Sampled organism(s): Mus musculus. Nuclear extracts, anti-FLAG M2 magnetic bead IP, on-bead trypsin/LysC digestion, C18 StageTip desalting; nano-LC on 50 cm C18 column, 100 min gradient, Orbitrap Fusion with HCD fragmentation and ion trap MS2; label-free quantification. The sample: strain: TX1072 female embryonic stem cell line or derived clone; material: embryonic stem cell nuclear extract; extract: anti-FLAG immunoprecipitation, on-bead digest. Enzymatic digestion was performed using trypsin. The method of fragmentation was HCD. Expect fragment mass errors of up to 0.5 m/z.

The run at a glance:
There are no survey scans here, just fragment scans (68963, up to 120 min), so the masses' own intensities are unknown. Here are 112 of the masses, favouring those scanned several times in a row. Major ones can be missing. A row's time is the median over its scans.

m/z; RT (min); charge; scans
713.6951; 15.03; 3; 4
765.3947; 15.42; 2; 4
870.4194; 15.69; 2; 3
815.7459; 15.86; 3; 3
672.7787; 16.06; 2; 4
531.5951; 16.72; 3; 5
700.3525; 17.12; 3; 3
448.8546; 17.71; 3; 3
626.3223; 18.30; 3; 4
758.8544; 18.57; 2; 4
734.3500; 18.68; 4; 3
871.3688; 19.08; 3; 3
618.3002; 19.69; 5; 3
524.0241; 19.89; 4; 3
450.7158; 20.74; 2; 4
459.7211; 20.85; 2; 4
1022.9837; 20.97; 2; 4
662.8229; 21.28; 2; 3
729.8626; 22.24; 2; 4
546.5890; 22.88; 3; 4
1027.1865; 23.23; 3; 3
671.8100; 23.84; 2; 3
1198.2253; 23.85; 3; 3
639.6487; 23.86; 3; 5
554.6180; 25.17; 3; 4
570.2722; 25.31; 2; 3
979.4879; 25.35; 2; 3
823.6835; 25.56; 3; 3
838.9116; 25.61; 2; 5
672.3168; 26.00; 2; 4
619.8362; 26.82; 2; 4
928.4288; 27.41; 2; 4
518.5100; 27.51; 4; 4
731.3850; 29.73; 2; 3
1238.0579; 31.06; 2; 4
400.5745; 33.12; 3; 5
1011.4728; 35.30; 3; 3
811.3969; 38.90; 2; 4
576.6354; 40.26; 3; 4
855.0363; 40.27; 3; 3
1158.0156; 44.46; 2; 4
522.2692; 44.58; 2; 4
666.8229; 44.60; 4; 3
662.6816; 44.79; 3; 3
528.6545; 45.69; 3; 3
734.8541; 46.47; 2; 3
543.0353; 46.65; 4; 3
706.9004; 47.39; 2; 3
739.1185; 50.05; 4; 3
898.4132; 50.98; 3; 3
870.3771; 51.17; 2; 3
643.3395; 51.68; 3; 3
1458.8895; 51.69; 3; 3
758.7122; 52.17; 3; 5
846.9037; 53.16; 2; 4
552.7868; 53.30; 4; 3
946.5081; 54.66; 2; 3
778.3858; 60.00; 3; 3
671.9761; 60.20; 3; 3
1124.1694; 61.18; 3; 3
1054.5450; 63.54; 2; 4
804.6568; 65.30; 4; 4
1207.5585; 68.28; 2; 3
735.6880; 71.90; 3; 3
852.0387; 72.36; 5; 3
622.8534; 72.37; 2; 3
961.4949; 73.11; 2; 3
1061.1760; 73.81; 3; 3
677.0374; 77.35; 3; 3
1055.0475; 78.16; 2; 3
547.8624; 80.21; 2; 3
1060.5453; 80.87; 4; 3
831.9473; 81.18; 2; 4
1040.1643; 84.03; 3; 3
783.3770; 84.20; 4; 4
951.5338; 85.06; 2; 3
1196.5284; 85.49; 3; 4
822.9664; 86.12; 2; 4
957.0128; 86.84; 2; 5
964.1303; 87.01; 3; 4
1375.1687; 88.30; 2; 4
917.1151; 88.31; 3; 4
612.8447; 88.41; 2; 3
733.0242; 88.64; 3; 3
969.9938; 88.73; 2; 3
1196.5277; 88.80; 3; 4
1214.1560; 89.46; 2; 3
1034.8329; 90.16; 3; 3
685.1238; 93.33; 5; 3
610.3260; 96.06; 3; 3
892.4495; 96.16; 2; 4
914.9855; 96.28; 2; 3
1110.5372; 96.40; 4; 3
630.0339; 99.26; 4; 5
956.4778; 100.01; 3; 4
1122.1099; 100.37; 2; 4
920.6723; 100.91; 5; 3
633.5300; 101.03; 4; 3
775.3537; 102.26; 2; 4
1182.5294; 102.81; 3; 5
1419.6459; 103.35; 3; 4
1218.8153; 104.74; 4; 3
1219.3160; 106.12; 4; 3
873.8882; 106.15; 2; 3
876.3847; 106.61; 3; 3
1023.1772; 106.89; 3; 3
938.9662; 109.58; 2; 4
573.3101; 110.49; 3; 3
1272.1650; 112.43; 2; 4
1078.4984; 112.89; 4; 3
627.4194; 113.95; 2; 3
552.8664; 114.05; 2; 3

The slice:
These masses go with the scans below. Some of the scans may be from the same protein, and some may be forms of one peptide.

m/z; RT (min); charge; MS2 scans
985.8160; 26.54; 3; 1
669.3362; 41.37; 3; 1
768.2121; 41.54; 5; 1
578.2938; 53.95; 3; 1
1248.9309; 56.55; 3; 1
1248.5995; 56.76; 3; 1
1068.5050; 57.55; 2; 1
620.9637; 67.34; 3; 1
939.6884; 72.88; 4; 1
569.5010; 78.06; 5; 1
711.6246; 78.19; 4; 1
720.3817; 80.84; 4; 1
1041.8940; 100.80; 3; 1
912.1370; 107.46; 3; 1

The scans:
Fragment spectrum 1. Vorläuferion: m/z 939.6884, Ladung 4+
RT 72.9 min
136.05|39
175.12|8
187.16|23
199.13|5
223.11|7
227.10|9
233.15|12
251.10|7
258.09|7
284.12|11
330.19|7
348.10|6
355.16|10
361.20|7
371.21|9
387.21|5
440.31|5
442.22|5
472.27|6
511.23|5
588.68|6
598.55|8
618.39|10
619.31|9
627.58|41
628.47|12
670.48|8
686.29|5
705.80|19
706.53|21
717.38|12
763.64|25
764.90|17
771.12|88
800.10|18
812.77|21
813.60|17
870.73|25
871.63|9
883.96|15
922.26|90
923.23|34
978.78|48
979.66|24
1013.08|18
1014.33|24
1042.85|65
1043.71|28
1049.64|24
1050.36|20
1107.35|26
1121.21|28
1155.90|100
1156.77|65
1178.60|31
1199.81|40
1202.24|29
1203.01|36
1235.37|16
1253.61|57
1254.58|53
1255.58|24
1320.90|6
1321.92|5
Putative IDs:
- YSPYSSSSSSYYSPEGALCDVDAYGTVQLRPLHR [99%]
Assignments: 136.05 -> immonium Y, 175.12 -> y1+, 223.11 -> a2+, 233.15 -> b2-H2O+, 251.10 -> b2+, 330.19 -> b3-H2O+, 348.10 -> b3+, 511.23 -> b4+, 670.48 -> y11++ or y18-H2O+++, 763.64 -> y13++, 771.12 -> y21+++, 800.10 -> y22+++, 870.73 -> y15++, 922.26 -> y16++, 978.78 -> y17++, 1014.33 -> y18++, 1042.85 -> y19++, 1107.35 -> y20++, 1155.90 -> y21++, 1178.60 -> b11-H2O+

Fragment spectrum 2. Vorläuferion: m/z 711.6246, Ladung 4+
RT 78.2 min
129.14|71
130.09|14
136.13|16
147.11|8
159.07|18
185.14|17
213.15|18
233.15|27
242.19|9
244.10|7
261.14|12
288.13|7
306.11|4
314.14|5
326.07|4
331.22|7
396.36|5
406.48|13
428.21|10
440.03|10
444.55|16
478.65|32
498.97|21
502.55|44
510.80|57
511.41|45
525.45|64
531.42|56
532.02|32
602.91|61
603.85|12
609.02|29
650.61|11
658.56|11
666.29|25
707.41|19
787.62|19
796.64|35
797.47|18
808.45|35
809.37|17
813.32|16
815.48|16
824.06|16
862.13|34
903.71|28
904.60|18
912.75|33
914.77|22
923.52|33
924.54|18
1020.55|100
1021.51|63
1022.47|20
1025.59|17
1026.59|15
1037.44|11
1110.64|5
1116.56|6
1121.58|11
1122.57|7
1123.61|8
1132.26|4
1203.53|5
Putative IDs:
- FLKPVELRLPHCASMTPDGWSFALK [99%]
Assignments: 129.14 -> y1-H2O+, 147.11 -> y1+, 159.07 -> immonium W, 233.15 -> a2+, 242.19 -> y2-H2O+, 261.14 -> b2+, 314.14 -> y3-NH3+, 331.22 -> y3+, 478.65 -> b12+++ or y4+, 502.55 -> b13+++, 510.80 -> y9++, 531.42 -> b14+++, 609.02 -> b16+++, 666.29 -> b11++, 707.41 -> p-H2O++++, 787.62 -> b14-H2O++, 796.64 -> b14++, 808.45 -> y7+, 809.37 -> y7+ iso1, 862.13 -> b15++ or y23+++, 903.71 -> b16-H2O++, 912.75 -> b16++, 923.52 -> y8+, 924.54 -> y8+ iso1, 1020.55 -> y9+, 1021.51 -> y9+ iso1, 1121.58 -> y10+, 1122.57 -> y10+ iso1

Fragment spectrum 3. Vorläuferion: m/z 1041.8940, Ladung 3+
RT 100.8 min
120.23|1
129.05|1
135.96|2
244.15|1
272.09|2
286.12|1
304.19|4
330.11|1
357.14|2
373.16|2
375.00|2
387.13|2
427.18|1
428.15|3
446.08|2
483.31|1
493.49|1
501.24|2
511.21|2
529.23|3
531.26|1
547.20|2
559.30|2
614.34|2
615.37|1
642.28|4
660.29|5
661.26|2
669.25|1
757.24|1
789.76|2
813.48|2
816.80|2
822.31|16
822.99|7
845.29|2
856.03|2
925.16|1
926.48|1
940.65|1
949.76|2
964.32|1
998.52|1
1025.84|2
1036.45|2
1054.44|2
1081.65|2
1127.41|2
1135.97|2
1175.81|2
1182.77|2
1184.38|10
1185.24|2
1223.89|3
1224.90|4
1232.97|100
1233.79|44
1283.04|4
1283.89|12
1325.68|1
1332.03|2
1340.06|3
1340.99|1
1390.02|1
Putative IDs:
- AAMGDLTPPQQQQLTTFLQQLQALKTPR [99%]
Assignments: 272.09 -> y2+, 373.16 -> y3+, 428.15 -> b5-H2O+, 501.24 -> y4+, 559.30 -> b6+, 642.28 -> b7-H2O+, 660.29 -> b7+, 661.26 -> b7+ iso1, 813.48 -> y7+, 822.31 -> y21+++, 822.99 -> y14++, 856.03 -> y22+++, 1184.38 -> y20++, 1232.97 -> y21++, 1283.04 -> y22++, 1340.06 -> y23++

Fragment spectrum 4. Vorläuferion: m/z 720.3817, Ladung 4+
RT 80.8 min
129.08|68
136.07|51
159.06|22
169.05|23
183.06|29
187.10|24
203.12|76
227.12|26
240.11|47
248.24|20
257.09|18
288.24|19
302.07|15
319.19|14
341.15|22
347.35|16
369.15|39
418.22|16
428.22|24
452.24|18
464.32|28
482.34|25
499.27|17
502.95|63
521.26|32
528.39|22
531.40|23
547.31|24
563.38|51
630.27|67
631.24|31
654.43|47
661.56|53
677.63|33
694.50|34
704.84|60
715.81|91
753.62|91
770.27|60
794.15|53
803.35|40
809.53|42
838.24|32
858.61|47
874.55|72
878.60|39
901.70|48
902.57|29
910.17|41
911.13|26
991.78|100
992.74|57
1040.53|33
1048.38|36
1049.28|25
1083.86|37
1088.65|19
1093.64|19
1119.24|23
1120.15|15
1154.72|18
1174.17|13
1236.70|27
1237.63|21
Putative IDs:
- QQELAAAALYQQLQHQHFLQLVGSR via the M+1 peak [70%]
Assignments: 136.07 -> immonium Y, 257.09 -> b2+, 302.07 -> y3-NH3+, 319.19 -> y3+, 418.22 -> y4+, 482.34 -> b4-NH3+, 499.27 -> b4+, 531.40 -> y5+, 661.56 -> y16+++ or y11++, 715.81 -> p-H2O++++, 770.27 -> y20+++ or b14-H2O++, 794.15 -> y21+++, 874.55 -> y23+++, 910.17 -> y15++, 991.78 -> y16++, 1048.38 -> y17++, 1083.86 -> y18++, 1119.24 -> y19++, 1154.72 -> y20++, 1174.17 -> b20++

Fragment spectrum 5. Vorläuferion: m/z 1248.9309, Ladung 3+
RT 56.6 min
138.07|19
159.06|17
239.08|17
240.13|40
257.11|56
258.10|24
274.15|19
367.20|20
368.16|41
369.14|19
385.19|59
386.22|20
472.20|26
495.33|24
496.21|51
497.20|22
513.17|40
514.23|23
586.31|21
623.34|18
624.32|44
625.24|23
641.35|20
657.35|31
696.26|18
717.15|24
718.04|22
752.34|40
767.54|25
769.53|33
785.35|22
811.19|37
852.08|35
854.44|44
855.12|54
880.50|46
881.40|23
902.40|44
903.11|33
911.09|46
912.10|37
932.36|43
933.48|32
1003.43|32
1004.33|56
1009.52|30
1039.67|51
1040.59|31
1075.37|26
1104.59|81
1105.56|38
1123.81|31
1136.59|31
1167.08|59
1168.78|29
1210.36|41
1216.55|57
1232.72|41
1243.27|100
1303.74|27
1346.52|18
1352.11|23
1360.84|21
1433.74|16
Putative IDs:
- QQQQQQQQQQQQEAWLSSTSLQTAFQANHSTK via the M+1 peak [65%]
- QQQQQQQ(+0.98)QQQQQEAWLSSTSLQTAFQANHSTK [5%]
- QQQQQQQQQQQQEAWLSSTSLQ(+0.98)TAFQANHSTK [5%]
Assignments (best match): 159.06 -> immonium W, 239.08 -> b2-H2O+, 257.11 -> b2+, 367.20 -> b3-H2O+, 385.19 -> b3+, 386.22 -> b3+ iso1, 472.20 -> y4+, 495.33 -> b4-H2O+, 513.17 -> b4+, 586.31 -> y5+, 623.34 -> b5-H2O+, 641.35 -> b5+, 657.35 -> y6+, 717.15 -> y13++, 769.53 -> b6+ or b12++, 785.35 -> y7+, 811.19 -> y15++, 854.44 -> y16++, 911.09 -> y17++, 932.36 -> y8+, 933.48 -> y8+ iso1, 1003.43 -> y9+, 1004.33 -> y18++, 1039.67 -> y19++, 1104.59 -> y10+, 1105.56 -> y10+ iso1, 1232.72 -> y11+

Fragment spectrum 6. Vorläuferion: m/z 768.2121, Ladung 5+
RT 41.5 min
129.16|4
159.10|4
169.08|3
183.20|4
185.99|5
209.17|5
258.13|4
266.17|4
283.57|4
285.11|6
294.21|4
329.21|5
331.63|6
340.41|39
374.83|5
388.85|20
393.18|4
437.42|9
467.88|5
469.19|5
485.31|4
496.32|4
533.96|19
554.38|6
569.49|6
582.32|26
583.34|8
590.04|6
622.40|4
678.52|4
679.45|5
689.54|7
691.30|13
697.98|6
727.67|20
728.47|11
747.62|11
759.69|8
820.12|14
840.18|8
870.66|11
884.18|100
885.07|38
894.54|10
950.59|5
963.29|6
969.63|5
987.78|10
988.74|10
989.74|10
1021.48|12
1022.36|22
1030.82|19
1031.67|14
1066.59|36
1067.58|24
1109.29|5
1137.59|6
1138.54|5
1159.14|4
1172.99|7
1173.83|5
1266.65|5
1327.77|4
Putative IDs:
- TNRPLPPPPSQRPAEQPPVVGQVQEAPSIGLNNSHK [99%]
Assignments: 129.16 -> y1-H2O+, 266.17 -> y2-H2O+, 340.41 -> b6++, 388.85 -> b7++, 437.42 -> b8++, 469.19 -> b4+, 533.96 -> y10++, 554.38 -> a5+, 569.49 -> y11++, 582.32 -> b5+, 583.34 -> b5+ iso1, 679.45 -> b6+, 691.30 -> y20+++, 697.98 -> y13++, 747.62 -> y14++, 820.12 -> b15++, 840.18 -> y16++, 884.18 -> b16++, 969.63 -> y9+, 987.78 -> y19++, 1021.48 -> y29+++ or b19-H2O++, 1030.82 -> b19++, 1066.59 -> y10+, 1067.58 -> y10+ iso1, 1137.59 -> y11+, 1138.54 -> y11+ iso1, 1266.65 -> y12+

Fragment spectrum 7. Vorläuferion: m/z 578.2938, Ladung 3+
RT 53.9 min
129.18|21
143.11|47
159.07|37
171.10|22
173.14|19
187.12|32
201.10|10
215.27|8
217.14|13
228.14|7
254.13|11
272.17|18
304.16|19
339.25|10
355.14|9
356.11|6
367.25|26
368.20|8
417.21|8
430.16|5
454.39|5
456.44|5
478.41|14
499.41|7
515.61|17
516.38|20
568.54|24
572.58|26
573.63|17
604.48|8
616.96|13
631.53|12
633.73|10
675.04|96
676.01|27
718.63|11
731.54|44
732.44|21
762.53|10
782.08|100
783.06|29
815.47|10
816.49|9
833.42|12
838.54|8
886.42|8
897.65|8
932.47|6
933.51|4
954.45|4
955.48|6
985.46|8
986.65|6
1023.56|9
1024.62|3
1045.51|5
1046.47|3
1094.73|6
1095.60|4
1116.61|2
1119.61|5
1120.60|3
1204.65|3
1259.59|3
Putative IDs:
- GLTLSDDLERTVEER [99%]
Assignments: 143.11 -> a2+, 171.10 -> b2+, 217.14 -> y3++, 254.13 -> b3-H2O+, 272.17 -> b3+, 304.16 -> y2+, 367.25 -> b4-H2O+, 368.20 -> b4-H2O+ iso1, 454.39 -> b5-H2O+, 516.38 -> y8++, 572.58 -> p-H2O+++, 631.53 -> y10++, 675.04 -> y11++, 731.54 -> y12++, 782.08 -> y13++, 815.47 -> b8+, 838.54 -> y14++

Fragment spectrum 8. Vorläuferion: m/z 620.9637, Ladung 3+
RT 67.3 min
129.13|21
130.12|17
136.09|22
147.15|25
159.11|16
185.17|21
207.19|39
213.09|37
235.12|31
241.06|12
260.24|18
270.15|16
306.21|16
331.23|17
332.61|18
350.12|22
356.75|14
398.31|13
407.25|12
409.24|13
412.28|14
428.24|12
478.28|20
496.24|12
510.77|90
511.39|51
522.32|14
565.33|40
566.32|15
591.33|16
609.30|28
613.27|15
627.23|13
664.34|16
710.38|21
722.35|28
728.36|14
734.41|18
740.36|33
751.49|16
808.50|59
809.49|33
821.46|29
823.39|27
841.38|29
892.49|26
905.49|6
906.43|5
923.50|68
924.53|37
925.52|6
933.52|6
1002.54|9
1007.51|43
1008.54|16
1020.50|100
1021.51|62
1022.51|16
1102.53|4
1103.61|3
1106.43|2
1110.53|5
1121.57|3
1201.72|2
Against scan 2, the neutral mass is about 982.60 Da lighter. Recurring here: that scan's y1+, y3+, y7+, y8+, y9+, y9++ and y10+.
Putative IDs:
- LPHCASMTPDGWSFALK [99%]
Assignments: 129.13 -> y1-H2O+, 147.15 -> y1+, 159.11 -> immonium W, 260.24 -> y2+, 331.23 -> y3+, 412.28 -> b8-H2O++, 478.28 -> y4+, 510.77 -> y9++, 522.32 -> b5+, 565.33 -> y5+, 566.32 -> y5+ iso1, 591.33 -> b6-H2O+, 609.30 -> b6+, 627.23 -> y11++, 722.35 -> b7-H2O+, 734.41 -> y6-NH3+, 740.36 -> b7+, 751.49 -> y6+, 808.50 -> y7+, 809.49 -> y7+ iso1, 823.39 -> b8-H2O+, 841.38 -> b8+, 905.49 -> y8-H2O+, 923.50 -> y8+, 924.53 -> y8+ iso1, 1002.54 -> y9-H2O+, 1020.50 -> y9+, 1021.51 -> y9+ iso1, 1110.53 -> b11+, 1121.57 -> y10+

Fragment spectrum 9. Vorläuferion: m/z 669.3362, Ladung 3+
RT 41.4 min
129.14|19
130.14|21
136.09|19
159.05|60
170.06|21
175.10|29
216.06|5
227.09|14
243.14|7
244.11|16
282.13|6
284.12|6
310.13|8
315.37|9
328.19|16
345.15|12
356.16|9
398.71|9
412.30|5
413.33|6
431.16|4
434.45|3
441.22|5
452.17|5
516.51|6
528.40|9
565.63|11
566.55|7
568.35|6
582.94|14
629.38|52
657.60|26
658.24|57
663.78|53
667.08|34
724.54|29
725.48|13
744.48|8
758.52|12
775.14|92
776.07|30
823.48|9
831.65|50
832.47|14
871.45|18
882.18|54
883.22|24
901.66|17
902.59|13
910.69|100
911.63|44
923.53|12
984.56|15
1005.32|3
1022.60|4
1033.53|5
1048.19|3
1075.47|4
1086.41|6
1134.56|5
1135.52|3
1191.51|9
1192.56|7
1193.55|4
Putative IDs:
- WGTLTDCVVMRDPQTKR [99%]
Assignments: 159.05 -> immonium W, 175.10 -> y1+, 216.06 -> a2+, 244.11 -> b2+, 315.37 -> y5++, 345.15 -> b3+, 516.51 -> y8++, 565.63 -> y9++, 629.38 -> y5+, 663.78 -> p-H2O+++, 667.08 -> y11++, 724.54 -> y12++, 744.48 -> y6+, 775.14 -> y13++, 831.65 -> y14++, 882.18 -> y15++, 901.66 -> y16-H2O++, 910.69 -> y16++

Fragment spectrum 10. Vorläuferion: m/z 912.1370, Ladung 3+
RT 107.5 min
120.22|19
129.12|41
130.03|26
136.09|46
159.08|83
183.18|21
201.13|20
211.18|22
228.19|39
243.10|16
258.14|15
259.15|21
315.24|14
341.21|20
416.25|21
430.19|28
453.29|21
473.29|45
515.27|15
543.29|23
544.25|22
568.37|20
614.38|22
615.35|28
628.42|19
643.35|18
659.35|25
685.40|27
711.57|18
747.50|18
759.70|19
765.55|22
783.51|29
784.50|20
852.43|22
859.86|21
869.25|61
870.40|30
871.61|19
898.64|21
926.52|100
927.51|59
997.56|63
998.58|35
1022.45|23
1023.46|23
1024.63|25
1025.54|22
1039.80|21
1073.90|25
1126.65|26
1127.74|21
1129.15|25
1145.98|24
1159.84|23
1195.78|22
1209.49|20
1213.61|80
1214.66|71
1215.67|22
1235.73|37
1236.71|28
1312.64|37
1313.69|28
Putative IDs:
- VQLGGLGSAPLNQWVSEAGPLWGGPDK via the M+1 peak [75%]
- VQLGGLGSAPLN(+0.98)QWVSEAGPLWGGPDK [10%]
- VQLGGLGSAPLNQ(+0.98)WVSEAGPLWGGPDK [5%]
Assignments (best match): 129.12 -> y1-H2O+, 159.08 -> immonium W, 211.18 -> b2-NH3+, 228.19 -> b2+, 341.21 -> b3+ or y3-H2O+, 416.25 -> y4+, 473.29 -> y5+, 568.37 -> b6+, 659.35 -> y6+, 711.57 -> b14++, 765.55 -> b9-H2O+, 783.51 -> b9+, 852.43 -> y8-NH3+, 869.25 -> b17++, 926.52 -> y9+, 997.56 -> y10+, 998.58 -> y10+ iso1, 1126.65 -> y11+, 1127.74 -> y11+ iso1, 1159.84 -> b23++ or y23-H2O++, 1213.61 -> y12+, 1214.66 -> y12+ iso1, 1235.73 -> b13+, 1312.64 -> y13+, 1313.69 -> y13+ iso1

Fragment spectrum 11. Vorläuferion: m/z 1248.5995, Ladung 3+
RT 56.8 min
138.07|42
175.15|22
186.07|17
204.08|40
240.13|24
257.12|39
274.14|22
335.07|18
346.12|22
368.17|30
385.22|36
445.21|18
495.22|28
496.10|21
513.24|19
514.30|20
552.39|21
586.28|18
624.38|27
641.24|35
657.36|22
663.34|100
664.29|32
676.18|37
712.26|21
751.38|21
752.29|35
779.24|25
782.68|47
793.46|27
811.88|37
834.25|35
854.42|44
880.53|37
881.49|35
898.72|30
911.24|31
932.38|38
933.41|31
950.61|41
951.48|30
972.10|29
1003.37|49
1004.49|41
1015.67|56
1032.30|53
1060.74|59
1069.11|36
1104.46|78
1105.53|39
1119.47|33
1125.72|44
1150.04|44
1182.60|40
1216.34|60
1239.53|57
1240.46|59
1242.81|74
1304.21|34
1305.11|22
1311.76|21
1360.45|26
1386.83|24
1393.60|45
Putative IDs:
- QQQQQQQQQQQQEAWLSSTSLQTAFQANHSTK [90%]
Assignments: 240.13 -> b2-NH3+, 257.12 -> b2+, 335.07 -> y3+, 385.22 -> b3+, 495.22 -> b4-H2O+, 513.24 -> b4+, 586.28 -> y5+, 641.24 -> b5+, 657.36 -> y6+, 751.38 -> b6-H2O+, 779.24 -> y21+++, 854.42 -> y16++, 911.24 -> y17++, 932.38 -> y8+, 1003.37 -> y9+, 1104.46 -> y10+, 1105.53 -> y10+ iso1, 1242.81 -> p-H2O+++, 1311.76 -> b22-H2O++, 1360.45 -> y24++

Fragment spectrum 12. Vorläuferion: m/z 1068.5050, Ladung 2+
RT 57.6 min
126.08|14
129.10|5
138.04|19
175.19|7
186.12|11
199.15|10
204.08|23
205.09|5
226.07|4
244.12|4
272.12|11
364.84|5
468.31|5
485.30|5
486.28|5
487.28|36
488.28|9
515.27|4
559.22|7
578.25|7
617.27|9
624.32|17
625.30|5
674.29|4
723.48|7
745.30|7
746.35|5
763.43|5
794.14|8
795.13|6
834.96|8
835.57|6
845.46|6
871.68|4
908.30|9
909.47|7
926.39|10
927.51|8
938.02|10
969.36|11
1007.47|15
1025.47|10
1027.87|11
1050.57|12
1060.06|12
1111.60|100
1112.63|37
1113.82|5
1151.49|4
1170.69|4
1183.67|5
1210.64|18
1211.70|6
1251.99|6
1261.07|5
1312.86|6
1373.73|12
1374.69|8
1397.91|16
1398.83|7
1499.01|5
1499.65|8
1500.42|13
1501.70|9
Putative IDs:
- GGFGGAGMGAYVPSGFVHPQSR [99%]
Assignments: 175.19 -> y1+, 487.28 -> y4+, 488.28 -> y4+ iso1, 617.27 -> b8-H2O+, 624.32 -> y5+, 625.30 -> y5+ iso1, 674.29 -> b9-H2O+, 723.48 -> y6+, 745.30 -> b10-H2O+, 763.43 -> b10+, 845.46 -> y16++, 908.30 -> b11-H2O+, 926.39 -> b11+, 927.51 -> y8+, 938.02 -> y19++ or b20++, 1007.47 -> b12-H2O+, 1025.47 -> b12+, 1111.60 -> y10+, 1112.63 -> y10+ iso1, 1210.64 -> y11+, 1211.70 -> y11+ iso1, 1373.73 -> y12+, 1374.69 -> y12+ iso1, 1501.70 -> y14+

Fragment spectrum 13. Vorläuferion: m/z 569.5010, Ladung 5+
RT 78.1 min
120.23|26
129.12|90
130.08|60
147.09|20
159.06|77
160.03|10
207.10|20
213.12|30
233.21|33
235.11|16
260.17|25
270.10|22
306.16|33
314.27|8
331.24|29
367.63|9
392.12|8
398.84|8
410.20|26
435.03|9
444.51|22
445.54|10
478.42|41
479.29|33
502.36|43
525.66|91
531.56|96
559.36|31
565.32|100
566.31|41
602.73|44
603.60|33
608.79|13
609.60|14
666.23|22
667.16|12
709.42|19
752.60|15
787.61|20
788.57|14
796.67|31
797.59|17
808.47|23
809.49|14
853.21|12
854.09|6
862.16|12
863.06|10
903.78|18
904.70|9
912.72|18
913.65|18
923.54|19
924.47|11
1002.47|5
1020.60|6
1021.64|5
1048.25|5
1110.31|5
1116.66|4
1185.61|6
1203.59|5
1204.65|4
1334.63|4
Same neutral mass as scan 2, in a different charge state and at about the same time. Recurring here: scan 2's b14+++, b16++, b16+++, y1+, y3+, y7+, y8+ and y9+.
Putative IDs:
- FLKPVELRLPHCASMTPDGWSFALK [99%]
Assignments: 129.12 -> y1-H2O+, 147.09 -> y1+, 159.06 -> immonium W, 233.21 -> a2+, 260.17 -> y2+, 314.27 -> y3-NH3+, 331.24 -> y3+, 478.42 -> y4+, 502.36 -> b13+++, 531.56 -> b14+++, 565.32 -> y5+, 566.31 -> y5+ iso1, 608.79 -> b16+++, 666.23 -> b11++, 787.61 -> b14-H2O++, 796.67 -> b14++, 808.47 -> y7+, 912.72 -> b16++, 923.54 -> y8+, 924.47 -> y8+ iso1, 1002.47 -> y9-H2O+, 1020.60 -> y9+, 1021.64 -> y9+ iso1

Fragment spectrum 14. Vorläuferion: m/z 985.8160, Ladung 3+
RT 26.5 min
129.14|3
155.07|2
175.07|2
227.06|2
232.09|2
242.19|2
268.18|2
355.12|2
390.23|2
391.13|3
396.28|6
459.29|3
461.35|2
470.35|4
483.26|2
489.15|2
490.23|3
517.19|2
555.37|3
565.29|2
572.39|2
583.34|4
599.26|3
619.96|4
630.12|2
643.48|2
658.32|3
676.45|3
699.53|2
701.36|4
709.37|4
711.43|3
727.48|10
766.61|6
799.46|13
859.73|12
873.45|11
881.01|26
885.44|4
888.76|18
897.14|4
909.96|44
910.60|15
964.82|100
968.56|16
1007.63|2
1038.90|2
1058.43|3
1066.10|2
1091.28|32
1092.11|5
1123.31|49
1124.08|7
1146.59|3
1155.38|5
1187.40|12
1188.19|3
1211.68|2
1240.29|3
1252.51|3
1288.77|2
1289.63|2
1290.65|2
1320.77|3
Putative IDs:
- IDSPGLKPASQQVYRKEPYSEEM(+15.99)MR [45%]
- IDSPGLKPASQQVYRKEPYSEEMM(+15.99)R [45%]
The doubt is over which residue is modified.
Assignments (best match): 470.35 -> b5+, 555.37 -> a6+, 583.34 -> b6+, 727.48 -> y11-H2O++, 881.01 -> y22+++, 909.96 -> y23+++, 1058.43 -> y8+, 1123.31 -> b20++ or y18++, 1187.40 -> y9+ or y19++, 1320.77 -> y22++

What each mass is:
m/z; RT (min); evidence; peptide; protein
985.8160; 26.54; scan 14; IDSPGLKPASQQVYRKEPYSEEM(+15.99)MR (site uncertain); Tjp1
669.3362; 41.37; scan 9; WGTLTDCVVMRDPQTKR; Hnrnpa3
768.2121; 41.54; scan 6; TNRPLPPPPSQRPAEQPPVVGQVQEAPSIGLNNSHK; Arhgap32
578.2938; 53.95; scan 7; GLTLSDDLERTVEER; Eif5
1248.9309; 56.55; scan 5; QQQQQQQQQQQQEAWLSSTSLQTAFQANHSTK via the M+1 peak (uncertain); Gigyf1, if the peptide is right
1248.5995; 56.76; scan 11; QQQQQQQQQQQQEAWLSSTSLQTAFQANHSTK; Gigyf1
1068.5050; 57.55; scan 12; GGFGGAGMGAYVPSGFVHPQSR; Arhgap32
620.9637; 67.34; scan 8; LPHCASMTPDGWSFALK; Tjp1
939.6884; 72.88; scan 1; YSPYSSSSSSYYSPEGALCDVDAYGTVQLRPLHR; Arhgap32
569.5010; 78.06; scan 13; FLKPVELRLPHCASMTPDGWSFALK; Tjp1
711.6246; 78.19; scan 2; FLKPVELRLPHCASMTPDGWSFALK; Tjp1
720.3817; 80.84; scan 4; QQELAAAALYQQLQHQHFLQLVGSR via the M+1 peak (uncertain); Gigyf1, if the peptide is right
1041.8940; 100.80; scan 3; AAMGDLTPPQQQQLTTFLQQLQALKTPR; Gigyf1
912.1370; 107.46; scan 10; VQLGGLGSAPLNQWVSEAGPLWGGPDK via the M+1 peak (modification uncertain); Gigyf1

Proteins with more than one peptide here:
- Scans 1, 6 and 12: 3 peptides of Rho GTPase-activating protein 32 (Arhgap32, Q811P8). These scans cover residues 1306-1341, 1653-1686 and 2040-2061 of its 2089 residues.
- Scans 2, 8, 13 and 14: 3 peptides of Zona occludens protein 1 (Tjp1, B9EHJ3). These scans cover residues 910-934 and 1624-1648 of its 1685 residues.
- Scans 3, 10 and 11: 3 peptides of GRB10-interacting GYF protein 1 (Gigyf1, Q99MR1). These scans cover residues 592-619, 804-830 and 973-1004 of its 1044 residues. Scans 4 and 5 may belong here too.